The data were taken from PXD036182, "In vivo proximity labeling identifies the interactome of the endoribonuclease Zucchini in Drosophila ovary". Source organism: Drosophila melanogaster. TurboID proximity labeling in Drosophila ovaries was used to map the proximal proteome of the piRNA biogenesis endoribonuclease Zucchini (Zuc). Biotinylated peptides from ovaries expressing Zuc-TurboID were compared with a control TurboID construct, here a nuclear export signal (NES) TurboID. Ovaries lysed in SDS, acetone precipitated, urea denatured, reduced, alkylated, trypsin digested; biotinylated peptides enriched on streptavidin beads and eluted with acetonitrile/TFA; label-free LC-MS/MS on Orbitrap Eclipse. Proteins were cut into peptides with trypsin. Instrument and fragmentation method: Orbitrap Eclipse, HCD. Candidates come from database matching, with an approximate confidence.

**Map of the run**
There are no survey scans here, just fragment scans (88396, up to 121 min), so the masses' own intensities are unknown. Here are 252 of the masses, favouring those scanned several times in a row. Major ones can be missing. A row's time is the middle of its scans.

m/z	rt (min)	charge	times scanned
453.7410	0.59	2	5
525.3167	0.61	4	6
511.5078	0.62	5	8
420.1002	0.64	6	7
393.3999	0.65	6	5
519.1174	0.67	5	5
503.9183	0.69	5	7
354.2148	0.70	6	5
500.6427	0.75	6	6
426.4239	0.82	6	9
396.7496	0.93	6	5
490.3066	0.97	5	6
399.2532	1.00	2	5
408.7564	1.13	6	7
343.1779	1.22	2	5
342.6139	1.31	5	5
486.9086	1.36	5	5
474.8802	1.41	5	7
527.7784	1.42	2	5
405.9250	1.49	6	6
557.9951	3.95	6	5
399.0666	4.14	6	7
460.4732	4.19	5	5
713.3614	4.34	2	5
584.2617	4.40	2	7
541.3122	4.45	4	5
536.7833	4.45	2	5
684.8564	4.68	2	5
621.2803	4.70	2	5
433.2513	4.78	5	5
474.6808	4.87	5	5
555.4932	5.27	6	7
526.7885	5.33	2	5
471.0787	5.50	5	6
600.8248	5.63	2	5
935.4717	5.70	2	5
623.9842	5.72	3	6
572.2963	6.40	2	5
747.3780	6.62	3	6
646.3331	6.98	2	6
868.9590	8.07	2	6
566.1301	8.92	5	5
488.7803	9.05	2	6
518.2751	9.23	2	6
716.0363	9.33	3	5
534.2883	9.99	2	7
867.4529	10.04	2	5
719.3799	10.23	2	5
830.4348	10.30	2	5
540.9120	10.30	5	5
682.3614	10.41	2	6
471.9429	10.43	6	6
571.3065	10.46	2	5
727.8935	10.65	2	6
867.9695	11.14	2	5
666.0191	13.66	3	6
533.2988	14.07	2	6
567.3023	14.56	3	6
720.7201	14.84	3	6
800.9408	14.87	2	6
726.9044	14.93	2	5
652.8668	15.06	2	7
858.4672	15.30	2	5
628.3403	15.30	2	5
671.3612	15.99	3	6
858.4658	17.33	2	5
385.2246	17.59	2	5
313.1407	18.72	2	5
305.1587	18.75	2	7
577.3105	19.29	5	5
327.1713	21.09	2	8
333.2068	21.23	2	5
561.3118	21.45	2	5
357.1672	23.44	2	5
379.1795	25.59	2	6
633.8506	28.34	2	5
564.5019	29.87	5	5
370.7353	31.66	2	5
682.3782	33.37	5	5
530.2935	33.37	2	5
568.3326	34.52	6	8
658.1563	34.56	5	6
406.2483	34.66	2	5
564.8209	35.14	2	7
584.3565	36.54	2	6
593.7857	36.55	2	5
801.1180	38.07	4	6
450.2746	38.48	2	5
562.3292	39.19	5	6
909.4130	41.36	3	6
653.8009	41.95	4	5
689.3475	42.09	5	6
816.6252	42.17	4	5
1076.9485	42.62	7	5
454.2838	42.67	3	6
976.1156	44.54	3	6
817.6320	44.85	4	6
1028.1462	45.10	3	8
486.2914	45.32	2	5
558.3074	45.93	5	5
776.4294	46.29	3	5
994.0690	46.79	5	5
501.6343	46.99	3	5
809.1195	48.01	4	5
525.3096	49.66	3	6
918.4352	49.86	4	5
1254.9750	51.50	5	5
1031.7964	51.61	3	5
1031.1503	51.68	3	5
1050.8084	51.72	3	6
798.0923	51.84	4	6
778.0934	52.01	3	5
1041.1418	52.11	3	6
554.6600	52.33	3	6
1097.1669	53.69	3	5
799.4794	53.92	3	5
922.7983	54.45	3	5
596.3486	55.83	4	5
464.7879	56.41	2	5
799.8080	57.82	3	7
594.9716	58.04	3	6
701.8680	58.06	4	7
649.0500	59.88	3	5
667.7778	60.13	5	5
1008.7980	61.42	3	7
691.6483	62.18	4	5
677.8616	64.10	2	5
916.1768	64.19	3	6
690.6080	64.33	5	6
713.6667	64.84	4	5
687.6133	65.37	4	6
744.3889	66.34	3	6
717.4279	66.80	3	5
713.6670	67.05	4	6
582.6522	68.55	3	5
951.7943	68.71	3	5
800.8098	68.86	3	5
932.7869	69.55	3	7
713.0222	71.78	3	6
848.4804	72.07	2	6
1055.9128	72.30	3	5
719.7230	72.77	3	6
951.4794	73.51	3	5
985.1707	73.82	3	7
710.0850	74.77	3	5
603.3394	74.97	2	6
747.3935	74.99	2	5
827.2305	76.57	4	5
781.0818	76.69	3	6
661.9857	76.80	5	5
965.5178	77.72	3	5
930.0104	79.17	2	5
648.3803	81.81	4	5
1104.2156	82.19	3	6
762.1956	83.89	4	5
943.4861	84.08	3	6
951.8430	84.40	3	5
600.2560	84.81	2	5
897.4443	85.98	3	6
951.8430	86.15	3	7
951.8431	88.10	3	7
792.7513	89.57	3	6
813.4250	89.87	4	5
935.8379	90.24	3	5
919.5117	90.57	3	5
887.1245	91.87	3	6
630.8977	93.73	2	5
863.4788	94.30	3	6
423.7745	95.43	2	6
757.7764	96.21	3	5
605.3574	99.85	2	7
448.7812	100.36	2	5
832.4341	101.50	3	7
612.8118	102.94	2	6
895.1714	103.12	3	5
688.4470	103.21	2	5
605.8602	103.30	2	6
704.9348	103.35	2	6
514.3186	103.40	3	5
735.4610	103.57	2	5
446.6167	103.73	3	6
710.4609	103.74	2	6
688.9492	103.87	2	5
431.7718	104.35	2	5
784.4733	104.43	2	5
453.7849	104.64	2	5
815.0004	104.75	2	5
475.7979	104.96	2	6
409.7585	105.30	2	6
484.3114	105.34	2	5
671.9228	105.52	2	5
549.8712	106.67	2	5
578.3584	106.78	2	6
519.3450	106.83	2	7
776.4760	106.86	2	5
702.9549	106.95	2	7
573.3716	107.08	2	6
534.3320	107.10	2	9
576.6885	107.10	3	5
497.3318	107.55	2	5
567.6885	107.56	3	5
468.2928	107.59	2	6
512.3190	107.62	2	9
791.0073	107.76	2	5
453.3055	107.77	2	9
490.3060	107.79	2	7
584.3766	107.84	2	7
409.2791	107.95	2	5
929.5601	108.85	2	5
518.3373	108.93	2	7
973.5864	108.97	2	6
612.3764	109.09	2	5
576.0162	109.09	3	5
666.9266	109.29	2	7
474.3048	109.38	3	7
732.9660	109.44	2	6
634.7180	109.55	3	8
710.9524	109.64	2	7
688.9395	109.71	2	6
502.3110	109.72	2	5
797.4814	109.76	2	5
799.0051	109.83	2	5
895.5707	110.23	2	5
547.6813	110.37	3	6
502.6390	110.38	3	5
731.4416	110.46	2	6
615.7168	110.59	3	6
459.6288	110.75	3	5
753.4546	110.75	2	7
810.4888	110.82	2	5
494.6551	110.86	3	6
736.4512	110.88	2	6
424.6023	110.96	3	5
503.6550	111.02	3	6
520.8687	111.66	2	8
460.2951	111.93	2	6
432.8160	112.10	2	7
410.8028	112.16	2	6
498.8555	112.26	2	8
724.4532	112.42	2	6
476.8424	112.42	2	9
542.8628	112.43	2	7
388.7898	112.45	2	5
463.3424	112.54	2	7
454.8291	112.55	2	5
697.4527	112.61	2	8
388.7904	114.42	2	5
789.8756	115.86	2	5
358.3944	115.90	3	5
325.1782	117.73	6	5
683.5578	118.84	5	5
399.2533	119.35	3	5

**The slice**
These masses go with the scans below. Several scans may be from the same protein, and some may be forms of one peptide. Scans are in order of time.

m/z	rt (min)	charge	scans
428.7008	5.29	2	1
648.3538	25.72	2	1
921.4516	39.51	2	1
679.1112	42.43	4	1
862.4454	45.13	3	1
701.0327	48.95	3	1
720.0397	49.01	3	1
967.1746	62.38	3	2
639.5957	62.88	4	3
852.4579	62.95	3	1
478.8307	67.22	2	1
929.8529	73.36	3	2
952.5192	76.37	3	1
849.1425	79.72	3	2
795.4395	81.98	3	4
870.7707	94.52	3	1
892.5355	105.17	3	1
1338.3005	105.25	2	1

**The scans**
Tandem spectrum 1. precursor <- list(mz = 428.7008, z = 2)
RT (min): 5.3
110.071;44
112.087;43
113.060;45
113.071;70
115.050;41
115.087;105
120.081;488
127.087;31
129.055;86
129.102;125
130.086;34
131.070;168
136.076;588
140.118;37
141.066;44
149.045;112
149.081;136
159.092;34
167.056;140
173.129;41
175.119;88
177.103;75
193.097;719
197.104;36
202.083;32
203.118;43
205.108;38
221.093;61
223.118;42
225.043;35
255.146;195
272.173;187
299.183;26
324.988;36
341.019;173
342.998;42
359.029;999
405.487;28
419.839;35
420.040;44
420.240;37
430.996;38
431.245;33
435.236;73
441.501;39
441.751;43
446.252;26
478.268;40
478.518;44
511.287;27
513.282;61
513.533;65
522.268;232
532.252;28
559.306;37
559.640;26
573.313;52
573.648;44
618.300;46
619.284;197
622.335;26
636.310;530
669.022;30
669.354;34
First choice: GYNSYPR
Posterior probability: 90%
Source protein: Chorion protein S15 (Cp15, P07185)
Identified fragments:
- 175.119: y1 +R
- 272.173: y2 +P
- 435.236: y3 +Y
- 522.268: y4 +S
- 636.310: y5 +N
- 221.093: b2 +GY
- 255.146: y2-NH3
- 618.300: y5-H2O
- 619.284: y5-NH3
- 193.097: a2
- 202.083: int(NS)
- 112.087: Imm-R-NH3
- 136.076: Imm-Y

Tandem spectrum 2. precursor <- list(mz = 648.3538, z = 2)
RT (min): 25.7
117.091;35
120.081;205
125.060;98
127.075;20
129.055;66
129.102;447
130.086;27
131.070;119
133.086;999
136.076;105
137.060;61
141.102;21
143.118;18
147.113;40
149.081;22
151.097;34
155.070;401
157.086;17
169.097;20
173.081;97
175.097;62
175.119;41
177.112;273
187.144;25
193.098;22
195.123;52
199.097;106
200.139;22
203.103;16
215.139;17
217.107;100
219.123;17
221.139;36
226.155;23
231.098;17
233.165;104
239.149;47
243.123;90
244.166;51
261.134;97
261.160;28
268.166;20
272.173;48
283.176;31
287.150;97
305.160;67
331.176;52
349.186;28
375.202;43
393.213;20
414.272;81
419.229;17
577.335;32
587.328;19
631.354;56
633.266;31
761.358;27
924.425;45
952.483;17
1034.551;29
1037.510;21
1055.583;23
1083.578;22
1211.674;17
First choice: no reliable match

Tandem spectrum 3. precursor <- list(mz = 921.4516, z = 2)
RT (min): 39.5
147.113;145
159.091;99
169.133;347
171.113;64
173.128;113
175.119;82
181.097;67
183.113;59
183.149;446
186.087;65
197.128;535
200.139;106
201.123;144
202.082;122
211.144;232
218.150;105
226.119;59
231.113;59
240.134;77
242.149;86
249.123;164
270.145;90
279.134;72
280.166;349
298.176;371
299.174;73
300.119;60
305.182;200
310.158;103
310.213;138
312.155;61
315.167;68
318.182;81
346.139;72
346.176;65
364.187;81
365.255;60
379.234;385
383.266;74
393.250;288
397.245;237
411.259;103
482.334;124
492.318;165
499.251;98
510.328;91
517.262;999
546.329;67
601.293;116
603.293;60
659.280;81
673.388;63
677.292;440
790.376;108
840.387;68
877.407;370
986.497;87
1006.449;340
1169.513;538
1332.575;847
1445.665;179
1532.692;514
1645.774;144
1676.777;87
First choice: VPISIYYESLC[Carbamidomethyl]PDSAK
Posterior probability: 99%
Source protein: GILT-like protein 1 (GILT1, Q95RA9)
Identified fragments:
- 147.113: y1 +K
- 218.150: y2 +A
- 305.182: y3 +S
- 517.262: y5 +PD
- 677.292: y6 +C[Carbamidomethyl]
- 790.376: y7 +L
- 877.407: y8 +S
- 1006.449: y9 +E
- 1169.513: y10 +Y
- 1332.575: y11 +Y
- 1445.665: y12 +I
- 1532.692: y13 +S
- 1645.774: y14 +I
- 197.128: b2 +VP
- 310.213: b3 +I
- 397.245: b4 +S
- 510.328: b5 +I
- 673.388: b6 +Y
- 200.139: y2-H2O
- 201.123: y2-NH3
- 499.251: y5-H2O
- 659.280: y6-H2O
- 379.234: b4-H2O
- 492.318: b5-H2O
- 169.133: a2
- 482.334: a5
- 183.149: int(PI-CO)
- 211.144: int(PI)
- 280.166: int(PIS-H2O)
- 298.176: int(PIS)
- 300.119: int(PDS)
- 346.176: int(SIY-H2O)
- 364.187: int(SIY)
- 411.259: int(PISI)

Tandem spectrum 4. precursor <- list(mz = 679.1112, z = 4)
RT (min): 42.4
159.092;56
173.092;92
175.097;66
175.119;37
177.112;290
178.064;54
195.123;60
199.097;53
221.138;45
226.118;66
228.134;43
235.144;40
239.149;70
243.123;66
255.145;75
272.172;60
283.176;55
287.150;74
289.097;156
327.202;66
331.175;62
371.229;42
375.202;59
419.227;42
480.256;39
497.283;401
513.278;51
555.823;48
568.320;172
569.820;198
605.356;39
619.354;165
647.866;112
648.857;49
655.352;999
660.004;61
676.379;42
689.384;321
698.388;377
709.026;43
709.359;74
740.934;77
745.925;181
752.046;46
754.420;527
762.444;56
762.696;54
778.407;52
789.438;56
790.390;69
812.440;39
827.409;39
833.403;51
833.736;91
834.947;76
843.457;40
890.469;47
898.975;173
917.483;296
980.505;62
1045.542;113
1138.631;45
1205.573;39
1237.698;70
First choice: KVNDRAQVNLVGTIC[Carbamidomethyl]QYVSAPQPR
Posterior probability: 99%
Source protein: GILT-like protein 1 (GILT1, Q95RA9)
Identified fragments:
- 175.119: y1 +R
- 272.172: y2 +P
- 497.283: y4 +PQ
- 568.320: y5 +A
- 655.352: y6 +S
- 754.420: y7 +V
- 917.483: y8 +Y
- 1045.542: y9 +Q
- 1205.573: y10 +C[Carbamidomethyl]
- 812.440: b7
- 513.278: b9²⁺ +VN
- 1138.631: b10 +L
- 569.820: b10²⁺
- 1237.698: b11 +V
- 619.354: b11²⁺
- 647.866: b12²⁺ +G
- 698.388: b13²⁺ +T
- 834.947: b15²⁺ +IC[Carbamidomethyl]
- 898.975: b16²⁺ +Q
- 980.505: b17²⁺ +Y
- 255.145: y2-NH3
- 480.256: y4-NH3
- 689.384: b13-H2O²⁺
- 745.925: b14-H2O²⁺
- 890.469: b16-NH3²⁺
- 226.118: int(PQ)
- 228.134: int(QV)
- 289.097: int(C[Carbamidomethyl]Q)
- 327.202: int(VNL)
- 371.229: int(LVGT)

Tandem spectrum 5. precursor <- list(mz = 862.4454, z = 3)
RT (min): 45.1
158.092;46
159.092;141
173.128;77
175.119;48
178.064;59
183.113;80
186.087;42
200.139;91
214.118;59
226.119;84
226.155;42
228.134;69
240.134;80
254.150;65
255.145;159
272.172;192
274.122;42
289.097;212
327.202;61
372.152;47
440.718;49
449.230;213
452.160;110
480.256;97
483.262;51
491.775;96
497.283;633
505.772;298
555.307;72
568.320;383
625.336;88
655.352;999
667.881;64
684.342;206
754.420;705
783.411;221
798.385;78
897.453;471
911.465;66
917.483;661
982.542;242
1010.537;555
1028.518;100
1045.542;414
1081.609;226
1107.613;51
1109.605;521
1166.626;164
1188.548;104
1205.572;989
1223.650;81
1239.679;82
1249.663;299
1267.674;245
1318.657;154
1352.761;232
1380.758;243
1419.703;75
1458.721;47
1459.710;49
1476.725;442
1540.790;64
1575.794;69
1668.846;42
Relative to scan 4, the neutral mass is about 128.10 Da lighter. Shared peaks include that scan's y2, y4, y5, y6, y7, y8, y9 and y10. Shifted by that mass, divided by the ion's charge: scan 4's b7 to 684.342 (b6 here), b9²⁺ to 449.230 (b8²⁺ here), b10 to 1010.537 (b9 here), b10²⁺ to 505.772 (b9²⁺ here), b11 to 1109.605 (b10 here).
First choice: VNDRAQVNLVGTIC[Carbamidomethyl]QYVSAPQPR
Posterior probability: 99%
Source protein: GILT-like protein 1 (GILT1, Q95RA9)
Identified fragments:
- 175.119: y1 +R
- 272.172: y2 +P
- 497.283: y4 +PQ
- 568.320: y5 +A
- 655.352: y6 +S
- 754.420: y7 +V
- 917.483: y8 +Y
- 1045.542: y9 +Q
- 1205.572: y10 +C[Carbamidomethyl]
- 1318.657: y11 +I
- 1419.703: y12 +T
- 1476.725: y13 +G
- 1575.794: y14 +V
- 214.118: b2 +VN
- 684.342: b6
- 783.411: b7 +V
- 897.453: b8 +N
- 449.230: b8²⁺
- 1010.537: b9 +L
- 505.772: b9²⁺
- 1109.605: b10 +V
- 555.307: b10²⁺
- 1166.626: b11 +G
- 1267.674: b12 +T
- 1380.758: b13 +I
- 1540.790: b14 +C[Carbamidomethyl]
- 1668.846: b15 +Q
- 158.092: y1-NH3
- 255.145: y2-NH3
- 480.256: y4-NH3
- 1028.518: y9-NH3
- 1188.548: y10-NH3
- 1458.721: y13-H2O
- 1459.710: y13-NH3
- 440.718: b8-NH3²⁺
- 1249.663: b12-H2O
- 625.336: b12-H2O²⁺
- 982.542: a9
- 1081.609: a10
- 1239.679: a12
- 1352.761: a13
- 200.139: int(QV-CO)
- 226.119: int(PQ)
- 228.134: int(QV)
- 274.122: int(IC[Carbamidomethyl])
- 289.097: int(C[Carbamidomethyl]Q)
- 327.202: int(VNL)
- 452.160: int(C[Carbamidomethyl]QY)

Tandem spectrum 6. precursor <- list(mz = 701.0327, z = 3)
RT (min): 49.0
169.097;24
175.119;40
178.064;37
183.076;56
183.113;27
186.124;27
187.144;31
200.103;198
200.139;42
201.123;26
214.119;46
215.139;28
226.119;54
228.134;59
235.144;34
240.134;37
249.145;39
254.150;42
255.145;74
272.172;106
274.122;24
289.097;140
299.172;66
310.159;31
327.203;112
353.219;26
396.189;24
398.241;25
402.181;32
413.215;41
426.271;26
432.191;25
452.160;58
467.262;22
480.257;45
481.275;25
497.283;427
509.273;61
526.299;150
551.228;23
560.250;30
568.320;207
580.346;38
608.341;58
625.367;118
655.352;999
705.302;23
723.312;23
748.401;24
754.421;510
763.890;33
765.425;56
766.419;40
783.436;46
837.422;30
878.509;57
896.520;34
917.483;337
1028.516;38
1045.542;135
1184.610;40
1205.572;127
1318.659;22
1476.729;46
Compared with scan 5, the neutral mass is about 484.24 Da lighter. The peaks in common include that scan's y5, y6, y7, y8, y9, y10, y11 and y13. Moved by the same mass: scan 5's b6 to 200.103 (b2 here), b7 to 299.172 (b3 here), b8 to 413.215 (b4 here), b9 to 526.299 (b5 here), b10 to 625.367 (b6 here).
First choice: AQVNLVGTIC[Carbamidomethyl]QYVSAPQPR
Posterior probability: 99%
Source protein: GILT-like protein 1 (GILT1, Q95RA9)
Identified fragments:
- 175.119: y1 +R
- 272.172: y2 +P
- 497.283: y4 +PQ
- 249.145: y4²⁺
- 568.320: y5 +A
- 655.352: y6 +S
- 754.421: y7 +V
- 917.483: y8 +Y
- 1045.542: y9 +Q
- 1205.572: y10 +C[Carbamidomethyl]
- 1318.659: y11 +I
- 1476.729: y13 +GT
- 200.103: b2 +AQ
- 299.172: b3 +V
- 413.215: b4 +N
- 526.299: b5 +L
- 625.367: b6 +V
- 783.436: b8 +GT
- 896.520: b9 +I
- 1184.610: b11 +C[Carbamidomethyl]Q
- 255.145: y2-NH3
- 480.257: y4-NH3
- 1028.516: y9-NH3
- 183.076: b2-NH3
- 396.189: b4-NH3
- 509.273: b5-NH3
- 608.341: b6-NH3
- 765.425: b8-H2O
- 878.509: b9-H2O
- 169.097: int(AP)
- 186.124: int(VN-CO)
- 187.144: int(TI-CO)
- 200.139: int(QV-CO)
- 214.119: int(VN)
- 215.139: int(TI)
- 226.119: int(PQ)
- 228.134: int(QV)
- 274.122: int(IC[Carbamidomethyl])
- 289.097: int(C[Carbamidomethyl]Q)
- 327.203: int(VNL)
- 402.181: int(IC[Carbamidomethyl]Q)
- 426.271: int(VNLV)
- 432.191: int(GTIC[Carbamidomethyl])
- 452.160: int(C[Carbamidomethyl]QY)
- 551.228: int(C[Carbamidomethyl]QYV)

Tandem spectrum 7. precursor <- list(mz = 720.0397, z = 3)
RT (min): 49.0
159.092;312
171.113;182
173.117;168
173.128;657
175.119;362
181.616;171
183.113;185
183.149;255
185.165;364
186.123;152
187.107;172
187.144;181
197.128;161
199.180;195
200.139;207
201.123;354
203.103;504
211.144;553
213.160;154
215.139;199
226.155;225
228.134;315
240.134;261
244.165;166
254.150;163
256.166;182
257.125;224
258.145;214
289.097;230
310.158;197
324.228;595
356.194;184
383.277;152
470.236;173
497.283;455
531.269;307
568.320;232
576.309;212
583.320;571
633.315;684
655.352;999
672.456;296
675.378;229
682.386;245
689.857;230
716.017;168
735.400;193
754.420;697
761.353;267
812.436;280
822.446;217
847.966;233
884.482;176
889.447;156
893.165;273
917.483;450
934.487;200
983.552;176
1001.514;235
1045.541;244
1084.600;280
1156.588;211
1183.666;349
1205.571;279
Compared with scan 6, the neutral mass is about 57.02 Da heavier. Recurring here: that scan's y1, y4, y5, y6, y7, y8, y9 and y10. Shifted by that mass: that scan's b2 to 257.125, b3 to 356.194, b4 to 470.236, b5 to 583.320, b6 to 682.386.
First choice: [Carbamidomethyl]-AQVNLVGTIC[Carbamidomethyl]QYVSAPQPR
Posterior probability: 70%
Source protein: GILT-like protein 1 (GILT1, Q95RA9), if the peptide is right
Identified fragments:
- 175.119: y1 +R
- 497.283: y4 +PQP
- 568.320: y5 +A
- 655.352: y6 +S
- 754.420: y7 +V
- 917.483: y8 +Y
- 1045.541: y9 +Q
- 1205.571: y10 +C[Carbamidomethyl]
- 257.125: b2 +[Carbamidomethyl]-AQ
- 356.194: b3 +V
- 470.236: b4 +N
- 583.320: b5 +L
- 682.386: b6 +V
- 822.446: b8-H2O
- 240.134: int(VGT-H2O)
- 258.145: int(VGT)

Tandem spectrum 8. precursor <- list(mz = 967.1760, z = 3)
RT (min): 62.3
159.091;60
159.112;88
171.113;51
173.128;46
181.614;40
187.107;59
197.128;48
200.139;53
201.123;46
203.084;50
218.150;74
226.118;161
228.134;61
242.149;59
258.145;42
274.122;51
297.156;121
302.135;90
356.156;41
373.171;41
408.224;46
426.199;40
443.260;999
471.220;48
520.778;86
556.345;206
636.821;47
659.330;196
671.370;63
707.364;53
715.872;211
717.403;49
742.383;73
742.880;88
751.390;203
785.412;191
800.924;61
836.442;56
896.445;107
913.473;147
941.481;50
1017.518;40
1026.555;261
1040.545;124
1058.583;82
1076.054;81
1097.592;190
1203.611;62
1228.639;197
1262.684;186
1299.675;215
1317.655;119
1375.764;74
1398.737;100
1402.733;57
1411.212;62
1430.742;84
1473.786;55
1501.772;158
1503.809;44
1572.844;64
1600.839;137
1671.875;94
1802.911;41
First choice: SVDAAQNVVRYNLAVAMALQNDLPQAK
Posterior probability: 98%
Source protein: CCR4-NOT transcription complex subunit 10 (Not10, Q9V3G6)
Identified fragments:
- 218.150: y2 +AK
- 443.260: y4 +PQ
- 556.345: y5 +L
- 671.370: y6 +D
- 785.412: y7 +N
- 913.473: y8 +Q
- 1026.555: y9 +L
- 1097.592: y10 +A
- 1228.639: y11 +M
- 1299.675: y12 +A
- 1398.737: y13 +V
- 187.107: b2 +SV
- 302.135: b3 +D
- 373.171: b4 +A
- 1040.545: b10
- 520.778: b10²⁺
- 1203.611: b11 +Y
- 1317.655: b12 +N
- 659.330: b12²⁺
- 1430.742: b13 +L
- 715.872: b13²⁺
- 1501.772: b14 +A
- 751.390: b14²⁺
- 1600.839: b15 +V
- 800.924: b15²⁺
- 1671.875: b16 +A
- 836.442: b16²⁺
- 1802.911: b17 +M
- 200.139: y2-H2O
- 201.123: y2-NH3
- 896.445: y8-NH3
- 426.199: b5-H2O
- 707.364: b13-NH3²⁺
- 742.383: b14-H2O²⁺
- 742.880: b14-NH3²⁺
- 159.112: a2
- 1402.733: a13
- 1473.786: a14
- 1572.844: a15
- 171.113: int(AV)
- 203.084: int(AM)
- 226.118: int(PQ)
- 228.134: int(NL)
- 242.149: int(LQ)
- 274.122: int(AMA)
- 297.156: int(PQA)
- 471.220: int(LQND)

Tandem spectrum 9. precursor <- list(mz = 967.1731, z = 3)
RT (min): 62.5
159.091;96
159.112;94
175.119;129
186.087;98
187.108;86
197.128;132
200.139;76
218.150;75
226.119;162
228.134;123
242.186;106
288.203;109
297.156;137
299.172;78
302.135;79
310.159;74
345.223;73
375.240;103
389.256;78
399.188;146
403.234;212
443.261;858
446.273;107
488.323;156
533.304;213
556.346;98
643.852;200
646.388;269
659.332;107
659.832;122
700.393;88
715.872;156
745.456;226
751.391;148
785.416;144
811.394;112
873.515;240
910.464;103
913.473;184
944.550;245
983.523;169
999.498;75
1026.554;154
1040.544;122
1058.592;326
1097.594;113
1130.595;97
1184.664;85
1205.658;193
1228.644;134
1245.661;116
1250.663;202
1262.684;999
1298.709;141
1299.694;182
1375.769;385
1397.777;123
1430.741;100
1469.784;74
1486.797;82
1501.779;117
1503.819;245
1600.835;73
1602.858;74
The same precursor as scan 8 and at about the same time. The peaks in common include scan 8's y2, y4, y5, y7, y8, y9, y10 and y11.
First choice: SVDAAQNVVRYNLAVAMALQNDLPQAK
Posterior probability: 99%
Source protein: CCR4-NOT transcription complex subunit 10 (Not10, Q9V3G6)
Identified fragments:
- 218.150: y2 +AK
- 443.261: y4 +PQ
- 556.346: y5 +L
- 785.416: y7 +ND
- 913.473: y8 +Q
- 1026.554: y9 +L
- 1097.594: y10 +A
- 1228.644: y11 +M
- 1469.784: y14 +AVA
- 187.108: b2 +SV
- 302.135: b3 +D
- 1040.544: b10
- 659.332: b12²⁺ +YN
- 1430.741: b13 +L
- 715.872: b13²⁺
- 1501.779: b14 +A
- 751.391: b14²⁺
- 1600.835: b15 +V
- 200.139: y2-H2O
- 159.112: a2
- 297.156: int(PQA)
- 299.172: int(NLA)
- 659.832: b12²⁺+i

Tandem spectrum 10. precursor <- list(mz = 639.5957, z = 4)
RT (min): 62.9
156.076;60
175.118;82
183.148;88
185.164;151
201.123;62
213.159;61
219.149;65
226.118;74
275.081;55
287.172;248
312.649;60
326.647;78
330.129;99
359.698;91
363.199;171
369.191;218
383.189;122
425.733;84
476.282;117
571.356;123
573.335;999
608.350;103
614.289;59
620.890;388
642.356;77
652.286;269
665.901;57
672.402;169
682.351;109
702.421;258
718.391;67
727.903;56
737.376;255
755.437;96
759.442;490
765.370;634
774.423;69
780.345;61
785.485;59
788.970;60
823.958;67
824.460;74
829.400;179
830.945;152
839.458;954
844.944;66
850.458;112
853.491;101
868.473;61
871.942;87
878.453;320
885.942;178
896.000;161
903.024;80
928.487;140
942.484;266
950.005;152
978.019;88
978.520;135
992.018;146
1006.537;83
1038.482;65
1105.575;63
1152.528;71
First choice: STRFC[Carbamidomethyl]LIC[Carbamidomethyl]NYVSRIIVPITSR
Posterior probability: 99%
Source protein: Replication factor C subunit 2 (Rfc37, Q9VX15)
Identified fragments:
- 175.118: y1 +R
- 363.199: y3 +TS
- 476.282: y4 +I
- 573.335: y5 +P
- 287.172: y5²⁺
- 672.402: y6 +V
- 785.485: y7 +I
- 571.356: y10²⁺ +SRI
- 620.890: y11²⁺ +V
- 702.421: y12²⁺ +Y
- 759.442: y13²⁺ +N
- 839.458: y14²⁺ +C[Carbamidomethyl]
- 896.000: y15²⁺ +I
- 652.286: b5
- 326.647: b5²⁺
- 765.370: b6 +L
- 383.189: b6²⁺
- 878.453: b7 +I
- 1038.482: b8 +C[Carbamidomethyl]
- 1152.528: b9 +N
- 829.400: b13²⁺
- 885.942: b14²⁺ +I
- 942.484: b15²⁺ +I
- 992.018: b16²⁺ +V
- 830.945: y14-NH3²⁺
- 737.376: a6
- 850.458: a7
- 185.164: int(IV-CO)
- 213.159: int(IV)
- 275.081: int(C[Carbamidomethyl]N)

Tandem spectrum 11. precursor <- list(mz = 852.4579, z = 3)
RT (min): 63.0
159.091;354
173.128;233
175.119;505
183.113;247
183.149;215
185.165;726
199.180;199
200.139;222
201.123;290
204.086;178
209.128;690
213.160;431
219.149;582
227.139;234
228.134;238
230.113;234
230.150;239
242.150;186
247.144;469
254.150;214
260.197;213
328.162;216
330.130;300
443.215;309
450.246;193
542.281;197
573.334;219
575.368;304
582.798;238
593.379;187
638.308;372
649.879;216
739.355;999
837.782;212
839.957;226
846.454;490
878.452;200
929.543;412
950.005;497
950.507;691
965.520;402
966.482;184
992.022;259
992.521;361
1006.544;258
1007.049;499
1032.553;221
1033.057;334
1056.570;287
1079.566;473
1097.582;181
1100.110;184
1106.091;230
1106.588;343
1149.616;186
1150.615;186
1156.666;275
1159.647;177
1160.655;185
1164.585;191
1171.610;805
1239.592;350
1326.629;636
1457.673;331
Same neutral mass as scan 10, in a different charge state and at about the same time. Recurring here: that scan's b7, b16²⁺, y1 and y5.
First choice: STRFC[Carbamidomethyl]LIC[Carbamidomethyl]NYVSRIIVPITSR
Posterior probability: 90%
Source protein: Replication factor C subunit 2 (Rfc37, Q9VX15)
Identified fragments:
- 175.119: y1 +R
- 573.334: y5
- 1032.553: y17²⁺
- 1106.091: y18²⁺ +F
- 878.452: b7
- 992.022: b16²⁺
- 1097.582: y18-NH3²⁺
- 328.162: b3-NH3
- 846.454: p-H2O³⁺
- 992.521: b16²⁺+i
- 1033.057: y17²⁺+i
- 1106.588: y18²⁺+i

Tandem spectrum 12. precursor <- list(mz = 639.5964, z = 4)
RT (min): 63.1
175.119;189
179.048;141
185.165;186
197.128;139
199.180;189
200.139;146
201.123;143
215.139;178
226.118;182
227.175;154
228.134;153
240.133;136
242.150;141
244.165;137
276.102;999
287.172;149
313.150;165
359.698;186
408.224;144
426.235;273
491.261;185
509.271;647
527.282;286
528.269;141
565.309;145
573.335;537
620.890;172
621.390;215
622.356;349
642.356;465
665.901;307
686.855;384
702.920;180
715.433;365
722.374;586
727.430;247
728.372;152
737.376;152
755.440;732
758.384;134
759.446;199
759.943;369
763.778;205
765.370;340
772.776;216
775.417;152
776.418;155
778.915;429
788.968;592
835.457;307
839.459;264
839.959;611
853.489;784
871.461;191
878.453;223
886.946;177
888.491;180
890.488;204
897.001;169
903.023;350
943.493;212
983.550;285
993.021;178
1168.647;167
Same precursor as scan 10 and at about the same time. Shared peaks include scan 10's b6, b7, y1, y5, y5²⁺, y11²⁺, y13²⁺ and y14²⁺.
First choice: STRFC[Carbamidomethyl]LIC[Carbamidomethyl]NYVSRIIVPITSR
Posterior probability: 90%
Source protein: Replication factor C subunit 2 (Rfc37, Q9VX15)
Identified fragments:
- 175.119: y1 +R
- 573.335: y5
- 287.172: y5²⁺
- 620.890: y11²⁺
- 759.446: y13²⁺ +NY
- 839.459: y14²⁺ +C[Carbamidomethyl]
- 765.370: b6
- 878.453: b7 +I
- 737.376: a6
- 621.390: y11²⁺+i

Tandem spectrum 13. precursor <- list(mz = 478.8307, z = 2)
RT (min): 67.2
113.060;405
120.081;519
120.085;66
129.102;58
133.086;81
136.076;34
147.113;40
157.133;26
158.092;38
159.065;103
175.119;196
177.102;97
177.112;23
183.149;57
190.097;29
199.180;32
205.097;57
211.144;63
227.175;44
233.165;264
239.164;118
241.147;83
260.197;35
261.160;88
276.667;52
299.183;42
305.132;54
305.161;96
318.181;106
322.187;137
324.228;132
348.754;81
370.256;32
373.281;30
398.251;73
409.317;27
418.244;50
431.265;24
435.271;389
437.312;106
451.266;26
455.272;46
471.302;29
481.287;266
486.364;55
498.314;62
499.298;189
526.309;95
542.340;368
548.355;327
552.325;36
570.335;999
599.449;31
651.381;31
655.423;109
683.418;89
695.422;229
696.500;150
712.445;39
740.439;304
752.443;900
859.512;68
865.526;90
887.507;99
First choice: LFPIIILK
Posterior probability: 99%
Source protein: Solute carrier family 66 member 3 (Dmel\CG1265, Q9VZF3)
Identified fragments:
- 147.113: y1 +K
- 260.197: y2 +L
- 373.281: y3 +I
- 486.364: y4 +I
- 599.449: y5 +I
- 696.500: y6 +P
- 348.754: y6²⁺
- 261.160: b2 +LF
- 129.102: y1-H2O
- 233.165: a2
- 120.081: Imm-F
Probable co-eluting peptide: RAAVTAIGFILFR (3+, m/z 478.96): y1 175.119, b3 299.183, y2 322.187, b4 398.251, y3 435.271, b5 499.298, y4 548.355, b6 570.335, b7 683.418, y5 695.422, b8 740.439, y6 752.443, y7 865.526, b9 887.507

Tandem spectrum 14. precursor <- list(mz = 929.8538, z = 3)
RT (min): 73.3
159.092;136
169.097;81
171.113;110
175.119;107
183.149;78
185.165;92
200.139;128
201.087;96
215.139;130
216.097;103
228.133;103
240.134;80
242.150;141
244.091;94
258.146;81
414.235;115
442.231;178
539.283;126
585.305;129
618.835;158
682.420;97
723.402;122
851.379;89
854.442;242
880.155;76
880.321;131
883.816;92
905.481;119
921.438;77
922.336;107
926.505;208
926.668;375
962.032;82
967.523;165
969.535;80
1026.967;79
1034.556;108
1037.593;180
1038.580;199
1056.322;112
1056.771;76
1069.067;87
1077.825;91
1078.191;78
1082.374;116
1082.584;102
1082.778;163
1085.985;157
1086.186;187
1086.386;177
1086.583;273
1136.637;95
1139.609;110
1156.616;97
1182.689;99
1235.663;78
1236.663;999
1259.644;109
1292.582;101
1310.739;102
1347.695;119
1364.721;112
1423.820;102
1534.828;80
First choice: GGKGGLIVNISSVAGLQPTAIMAIYSAAK
Posterior probability: 90%
Source protein: Fat body protein 2 (Dmel\CG4842, Q9VV47)
Identified fragments:
- 539.283: y5
- 723.402: y7 +AI
- 854.442: y8 +M
- 967.523: y9 +I
- 1139.609: y11 +TA
- 1236.663: y12 +P
- 618.835: y12²⁺
- 1364.721: y13 +Q
- 1534.828: y15 +GL
- 682.420: b8
- 1182.689: b13
- 1310.739: b15 +AG
- 1423.820: b16 +L
- 200.139: y2-H2O
- 1347.695: y13-NH3
- 228.133: int(GGL)
- 240.134: int(SVA-H2O)
- 242.150: int(AGL)
- 258.146: int(SVA)
- 414.235: int(VNIS)
- 585.305: int(PTAIMA)

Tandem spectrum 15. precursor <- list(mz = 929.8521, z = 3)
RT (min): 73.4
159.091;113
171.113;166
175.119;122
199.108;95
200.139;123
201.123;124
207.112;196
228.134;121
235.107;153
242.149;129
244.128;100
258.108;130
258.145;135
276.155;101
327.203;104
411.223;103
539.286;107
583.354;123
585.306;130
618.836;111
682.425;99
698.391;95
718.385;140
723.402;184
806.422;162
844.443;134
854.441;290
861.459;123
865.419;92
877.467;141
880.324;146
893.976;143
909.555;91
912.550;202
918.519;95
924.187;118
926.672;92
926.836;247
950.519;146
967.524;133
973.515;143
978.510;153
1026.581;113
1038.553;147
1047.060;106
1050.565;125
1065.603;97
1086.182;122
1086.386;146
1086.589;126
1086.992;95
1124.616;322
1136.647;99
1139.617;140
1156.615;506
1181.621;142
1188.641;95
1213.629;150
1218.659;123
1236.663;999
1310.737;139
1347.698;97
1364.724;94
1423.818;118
The same precursor as scan 14 and at about the same time. The peaks in common include that scan's y5, y7, y8, y9, y11, y12, y12²⁺ and y13.
First choice: GGKGGLIVNISSVAGLQPTAIMAIYSAAK
Posterior probability: 90%
Source protein: Fat body protein 2 (Dmel\CG4842, Q9VV47)
Identified fragments:
- 539.286: y5
- 723.402: y7 +AI
- 854.441: y8 +M
- 967.524: y9 +I
- 1038.553: y10 +A
- 1139.617: y11 +T
- 1236.663: y12 +P
- 618.836: y12²⁺
- 1364.724: y13 +Q
- 583.354: b7
- 682.425: b8 +V
- 909.555: b10 +NI
- 1310.737: b15
- 1423.818: b16 +L
- 200.139: y2-H2O
- 201.123: y2-NH3
- 1218.659: y12-H2O
- 1347.698: y13-NH3
- 1065.603: b12-H2O
- 924.187: p-NH3³⁺
- 228.134: int(GGL)
- 242.149: int(AGL)
- 258.145: int(SVA)
- 327.203: int(IVN)
- 585.306: int(PTAIMA)

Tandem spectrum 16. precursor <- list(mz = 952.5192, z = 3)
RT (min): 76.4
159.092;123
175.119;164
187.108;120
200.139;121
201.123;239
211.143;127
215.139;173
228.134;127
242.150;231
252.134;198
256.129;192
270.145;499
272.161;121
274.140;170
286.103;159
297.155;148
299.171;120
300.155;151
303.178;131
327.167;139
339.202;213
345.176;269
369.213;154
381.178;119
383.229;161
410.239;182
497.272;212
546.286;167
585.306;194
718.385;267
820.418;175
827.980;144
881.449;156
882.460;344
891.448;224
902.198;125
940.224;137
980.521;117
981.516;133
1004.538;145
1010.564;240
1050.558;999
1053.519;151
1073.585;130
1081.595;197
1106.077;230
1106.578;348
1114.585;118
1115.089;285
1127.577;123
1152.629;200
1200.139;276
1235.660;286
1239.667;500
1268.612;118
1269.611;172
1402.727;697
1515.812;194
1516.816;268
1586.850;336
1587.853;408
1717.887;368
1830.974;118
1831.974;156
First choice: ISSVAGLQPTAIMAIYSAAKTGVTTFTR
Posterior probability: 99%
Source protein: Fat body protein 2 (Dmel\CG4842, Q9VV47)
Identified fragments:
- 175.119: y1 +R
- 882.460: y8
- 1010.564: y9 +K
- 1081.595: y10 +A
- 1152.629: y11 +A
- 1239.667: y12 +S
- 1402.727: y13 +Y
- 1515.812: y14 +I
- 1586.850: y15 +A
- 1717.887: y16 +M
- 1830.974: y17 +I
- 1050.558: y20²⁺ +PTA
- 1114.585: y21²⁺ +Q
- 201.123: b2 +IS
- 1106.077: y21-NH3²⁺
- 270.145: b3-H2O
- 369.213: b4-H2O
- 497.272: b6-H2O
- 187.108: int(SV)
- 200.139: int(AK)
- 228.134: int(VAG)
- 242.150: int(LQ)
- 256.129: int(SSV-H2O)
- 274.140: int(SSV)
- 299.171: int(GLQ)
- 327.167: int(QPT)
- 339.202: int(LQP)
- 345.176: int(SSVA)
- 383.229: int(PTAI)
- 585.306: int(PTAIMA)
- 1106.578: y21-NH3²⁺+i
- 1115.089: y21²⁺+i
- 1516.816: y14+i
- 1587.853: y15+i
- 1831.974: y17+i

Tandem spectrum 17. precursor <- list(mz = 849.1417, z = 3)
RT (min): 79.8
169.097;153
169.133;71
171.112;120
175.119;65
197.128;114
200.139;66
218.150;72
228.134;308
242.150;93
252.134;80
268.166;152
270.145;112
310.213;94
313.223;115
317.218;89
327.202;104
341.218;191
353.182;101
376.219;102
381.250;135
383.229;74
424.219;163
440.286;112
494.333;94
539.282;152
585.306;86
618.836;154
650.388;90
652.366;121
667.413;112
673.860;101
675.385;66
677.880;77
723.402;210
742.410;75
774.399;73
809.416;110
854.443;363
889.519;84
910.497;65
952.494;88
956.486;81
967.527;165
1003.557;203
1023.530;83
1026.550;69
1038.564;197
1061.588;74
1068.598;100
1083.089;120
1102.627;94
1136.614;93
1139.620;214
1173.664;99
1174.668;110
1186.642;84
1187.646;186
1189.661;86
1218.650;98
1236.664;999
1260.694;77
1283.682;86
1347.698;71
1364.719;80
Compared with scan 15, this peptide measures about 242.13 Da lighter. Recurring here: that scan's y7, y8, y9, y10, y11, y12, y12²⁺ and y13. Shifted by that mass: that scan's b7 to 341.218 (b4 here), b8 to 440.286 (b5 here), b10 to 667.413 (b7 here), b15 to 1068.598 (b12 here).
First choice: GGLIVNISSVAGLQPTAIMAIYSAAK
Posterior probability: 99%
Source protein: Fat body protein 2 (Dmel\CG4842, Q9VV47)
Identified fragments:
- 218.150: y2 +AK
- 376.219: y4 +SA
- 539.282: y5 +Y
- 270.145: y5²⁺
- 652.366: y6 +I
- 723.402: y7 +A
- 854.443: y8 +M
- 967.527: y9 +I
- 1038.564: y10 +A
- 1139.620: y11 +T
- 1236.664: y12 +P
- 618.836: y12²⁺
- 1364.719: y13 +Q
- 228.134: b3 +GGL
- 341.218: b4 +I
- 440.286: b5 +V
- 667.413: b7 +NI
- 1068.598: b12
- 1218.650: y12-H2O
- 1347.698: y13-NH3
- 673.860: y13-H2O²⁺
- 650.388: b7-NH3
- 200.139: a3
- 313.223: a4
- 171.112: int(GL)
- 242.150: int(LQ)
- 327.202: int(IVN)
- 383.229: int(PTAI)
- 585.306: int(PTAIMA)
Probable co-eluting peptide: APVLLVVEHAQQSAVNTLNMIVAK (3+, m/z 849.14): b2 169.097, b3 268.166, y3 317.218, b4 381.250, b5 494.333, y6 675.385, y8 889.519, y9 1003.557, y10 1102.627, y11 1173.664, y12 1260.694

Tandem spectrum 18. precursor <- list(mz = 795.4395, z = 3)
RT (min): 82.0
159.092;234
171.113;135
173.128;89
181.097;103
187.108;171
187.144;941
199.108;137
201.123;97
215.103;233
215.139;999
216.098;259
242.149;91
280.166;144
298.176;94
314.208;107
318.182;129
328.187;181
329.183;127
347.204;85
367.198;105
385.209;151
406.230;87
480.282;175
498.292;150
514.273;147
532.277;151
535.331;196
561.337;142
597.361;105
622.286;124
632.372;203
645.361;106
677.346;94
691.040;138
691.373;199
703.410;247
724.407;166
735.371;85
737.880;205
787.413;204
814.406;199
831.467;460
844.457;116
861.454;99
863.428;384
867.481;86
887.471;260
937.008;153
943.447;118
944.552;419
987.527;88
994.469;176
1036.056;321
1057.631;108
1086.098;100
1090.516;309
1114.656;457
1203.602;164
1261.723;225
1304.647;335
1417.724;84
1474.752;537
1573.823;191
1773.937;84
First choice: TIVPTVSLVGLTLFEHAAETASK
Posterior probability: 99%
Source protein: LD30822p (Dmel\CG6293, Q9VH02)
Identified fragments:
- 406.230: y4
- 677.346: y7 +AAE
- 814.406: y8 +H
- 943.447: y9 +E
- 1090.516: y10 +F
- 1203.602: y11 +L
- 1304.647: y12 +T
- 1417.724: y13 +L
- 1474.752: y14 +G
- 737.880: y14²⁺
- 1573.823: y15 +V
- 787.413: y15²⁺
- 1773.937: y17 +SL
- 887.471: y17²⁺
- 937.008: y18²⁺ +V
- 987.527: y19²⁺ +T
- 1036.056: y20²⁺ +P
- 691.040: y20³⁺
- 215.139: b2 +TI
- 314.208: b3 +V
- 187.144: a2
- 171.113: int(GL)
- 173.128: int(TV-CO)
- 181.097: int(PT-H2O)
- 187.108: int(VS)
- 199.108: int(PT)
- 201.123: int(TV)
- 280.166: int(VPT-H2O)
- 298.176: int(VPT)
- 385.209: int(PTVS)
- 498.292: int(PTVSL)
- 597.361: int(PTVSLV)
- 691.373: y20³⁺+i

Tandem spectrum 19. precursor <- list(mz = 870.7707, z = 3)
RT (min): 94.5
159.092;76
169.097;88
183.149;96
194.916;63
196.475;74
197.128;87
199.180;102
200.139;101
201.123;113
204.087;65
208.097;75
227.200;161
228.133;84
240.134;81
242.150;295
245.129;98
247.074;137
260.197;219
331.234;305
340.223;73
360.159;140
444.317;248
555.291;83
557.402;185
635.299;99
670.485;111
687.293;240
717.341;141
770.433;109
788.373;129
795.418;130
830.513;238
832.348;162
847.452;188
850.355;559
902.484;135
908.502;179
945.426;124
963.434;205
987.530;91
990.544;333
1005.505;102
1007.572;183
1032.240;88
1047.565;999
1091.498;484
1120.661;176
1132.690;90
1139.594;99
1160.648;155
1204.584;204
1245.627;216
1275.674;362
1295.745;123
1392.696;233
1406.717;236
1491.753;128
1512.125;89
First choice: LQDGGSEYLQIMDLGC[Carbamidomethyl]C[Carbamidomethyl]IILALK
Posterior probability: 99%
Source protein: Replication factor C subunit 2 (Rfc37, Q9VX15)
Identified fragments:
- 260.197: y2 +LK
- 331.234: y3 +A
- 444.317: y4 +L
- 557.402: y5 +I
- 670.485: y6 +I
- 830.513: y7 +C[Carbamidomethyl]
- 990.544: y8 +C[Carbamidomethyl]
- 1047.565: y9 +G
- 1160.648: y10 +L
- 1275.674: y11 +D
- 1406.717: y12 +M
- 242.150: b2 +LQ
- 687.293: b7
- 850.355: b8 +Y
- 963.434: b9 +L
- 1091.498: b10 +Q
- 1204.584: b11 +I
- 832.348: b8-H2O
- 945.426: b9-H2O
- 245.129: int(IM)
- 247.074: int(MD)
- 360.159: int(IMD)

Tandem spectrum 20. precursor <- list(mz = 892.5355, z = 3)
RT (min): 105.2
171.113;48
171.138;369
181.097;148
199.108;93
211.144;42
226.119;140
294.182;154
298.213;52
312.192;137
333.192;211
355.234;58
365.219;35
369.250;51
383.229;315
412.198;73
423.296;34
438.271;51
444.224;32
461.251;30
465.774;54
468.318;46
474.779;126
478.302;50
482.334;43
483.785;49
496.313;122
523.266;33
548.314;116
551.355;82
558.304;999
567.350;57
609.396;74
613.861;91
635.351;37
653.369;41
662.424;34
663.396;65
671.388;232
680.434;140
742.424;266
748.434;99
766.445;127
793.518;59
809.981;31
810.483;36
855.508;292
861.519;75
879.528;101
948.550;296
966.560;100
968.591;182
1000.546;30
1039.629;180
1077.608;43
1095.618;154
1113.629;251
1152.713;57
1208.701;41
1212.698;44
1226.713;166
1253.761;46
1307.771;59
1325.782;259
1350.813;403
First choice: LPIVQGGTISFLVPTLAILALPQWK
Posterior probability: 98%
Source protein: LD30822p (Dmel\CG6293, Q9VH02)
Identified fragments:
- 333.192: y2 +WK
- 461.251: y3 +Q
- 558.304: y4 +P
- 671.388: y5 +L
- 742.424: y6 +A
- 855.508: y7 +L
- 968.591: y8 +I
- 1039.629: y9 +A
- 1152.713: y10 +L
- 1253.761: y11 +T
- 1350.813: y12 +P
- 211.144: b2 +LP
- 423.296: b4 +IV
- 551.355: b5 +Q
- 766.445: b8 +GGT
- 879.528: b9 +I
- 966.560: b10 +S
- 1113.629: b11 +F
- 1226.713: b12 +L
- 1325.782: b13 +V
- 444.224: y3-NH3
- 748.434: b8-H2O
- 861.519: b9-H2O
- 948.550: b10-H2O
- 1095.618: b11-H2O
- 1208.701: b12-H2O
- 1307.771: b13-H2O
- 171.113: int(PT-CO)
- 181.097: int(PT-H2O)
- 199.108: int(PT)
- 226.119: int(PQ)
- 294.182: int(PTL-H2O)
- 298.213: int(LAI)
- 312.192: int(PTL)
- 369.250: int(AILA)
- 383.229: int(PTLA)
- 412.198: int(PQW)
- 438.271: int(PIVQ)
- 496.313: int(PTLAI)
- 609.396: int(PTLAIL)

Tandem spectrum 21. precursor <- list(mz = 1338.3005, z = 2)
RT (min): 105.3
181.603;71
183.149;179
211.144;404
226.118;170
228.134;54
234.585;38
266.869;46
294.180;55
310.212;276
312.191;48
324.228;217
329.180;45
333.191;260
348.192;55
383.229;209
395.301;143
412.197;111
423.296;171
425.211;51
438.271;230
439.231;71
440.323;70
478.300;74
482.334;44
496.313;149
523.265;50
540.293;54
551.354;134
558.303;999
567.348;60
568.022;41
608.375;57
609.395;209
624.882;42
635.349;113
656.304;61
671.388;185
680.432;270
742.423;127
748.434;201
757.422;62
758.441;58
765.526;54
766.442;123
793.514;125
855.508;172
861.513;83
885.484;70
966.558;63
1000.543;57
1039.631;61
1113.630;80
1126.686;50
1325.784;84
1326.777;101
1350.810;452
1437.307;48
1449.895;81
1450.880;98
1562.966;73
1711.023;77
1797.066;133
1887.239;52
The same neutral mass as scan 20, in a different charge state and at about the same time. Shared peaks include scan 20's b13, y2, y4, y5, y6, y7, y9 and y12.
First choice: LPIVQGGTISFLVPTLAILALPQWK
Posterior probability: 99%
Source protein: LD30822p (Dmel\CG6293, Q9VH02)
Identified fragments:
- 333.191: y2 +WK
- 558.303: y4 +PQ
- 671.388: y5 +L
- 742.423: y6 +A
- 855.508: y7 +L
- 1039.631: y9 +AI
- 1350.810: y12 +PTL
- 1562.966: y14 +LV
- 1797.066: y16 +SF
- 211.144: b2 +LP
- 324.228: b3 +I
- 423.296: b4 +V
- 551.354: b5 +Q
- 608.375: b6 +G
- 766.442: b8 +GT
- 966.558: b10 +IS
- 1113.630: b11 +F
- 1325.784: b13 +LV
- 540.293: y4-H2O
- 748.434: b8-H2O
- 861.513: b9-H2O
- 183.149: a2
- 395.301: a4
- 226.118: int(PQ)
- 228.134: int(VQ)
- 294.180: int(PTL-H2O)
- 310.212: int(PIV)
- 312.191: int(PTL)
- 329.180: int(GGTI)
- 348.192: int(ISF)
- 383.229: int(PTLA)
- 412.197: int(PQW)
- 438.271: int(PIVQ)
- 496.313: int(PTLAI)
- 609.395: int(PTLAIL)
- 1326.777: b13+i

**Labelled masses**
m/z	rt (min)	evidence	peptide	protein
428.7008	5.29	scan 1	GYNSYPR	Cp15
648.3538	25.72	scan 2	unknown	-
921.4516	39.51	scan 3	VPISIYYESLC[Carbamidomethyl]PDSAK	GILT1
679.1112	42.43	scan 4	KVNDRAQVNLVGTIC[Carbamidomethyl]QYVSAPQPR	GILT1
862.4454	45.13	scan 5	VNDRAQVNLVGTIC[Carbamidomethyl]QYVSAPQPR	GILT1
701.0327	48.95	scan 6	AQVNLVGTIC[Carbamidomethyl]QYVSAPQPR	GILT1
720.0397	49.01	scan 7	[Carbamidomethyl]-AQVNLVGTIC[Carbamidomethyl]QYVSAPQPR (uncertain)	GILT1, if the peptide is right
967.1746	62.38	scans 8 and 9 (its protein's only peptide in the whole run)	SVDAAQNVVRYNLAVAMALQNDLPQAK	Not10 (rests on one peptide)
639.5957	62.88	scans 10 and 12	STRFC[Carbamidomethyl]LIC[Carbamidomethyl]NYVSRIIVPITSR	Rfc37
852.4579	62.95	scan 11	STRFC[Carbamidomethyl]LIC[Carbamidomethyl]NYVSRIIVPITSR	Rfc37
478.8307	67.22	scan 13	LFPIIILK	Solute carrier family 66 member 3 (Q9VZF3)
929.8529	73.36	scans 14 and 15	GGKGGLIVNISSVAGLQPTAIMAIYSAAK	Fat body protein 2 (Q9VV47)
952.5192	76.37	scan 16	ISSVAGLQPTAIMAIYSAAKTGVTTFTR	Fat body protein 2 (Q9VV47)
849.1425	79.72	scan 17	GGLIVNISSVAGLQPTAIMAIYSAAK	Fat body protein 2 (Q9VV47)
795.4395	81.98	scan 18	TIVPTVSLVGLTLFEHAAETASK	LD30822p (Q9VH02)
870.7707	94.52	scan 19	LQDGGSEYLQIMDLGC[Carbamidomethyl]C[Carbamidomethyl]IILALK	Rfc37
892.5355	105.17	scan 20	LPIVQGGTISFLVPTLAILALPQWK	LD30822p (Q9VH02)
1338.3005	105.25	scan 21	LPIVQGGTISFLVPTLAILALPQWK	LD30822p (Q9VH02)

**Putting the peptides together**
- Scans 3, 4, 5 and 6: 4 peptides of GILT-like protein 1 (GILT1, Q95RA9). These scans cover residues 25-40 and 194-217 of its 250 residues. Scan 7 may belong here too.
- Scans 10, 11, 12 and 19: 2 peptides of Replication factor C subunit 2 (Rfc37, Q9VX15). These scans cover residues 164-184 and 331-353 of its 353 residues.
- Scans 14, 15, 16 and 17: 3 peptides of Fat body protein 2 (Dmel\CG4842, Q9VV47). These scans cover residues 126-162 of its 259 residues.
- Scans 18, 20 and 21: 2 peptides of LD30822p (Dmel\CG6293, Q9VH02). These scans cover residues 108-132 and 189-211 of its 573 residues.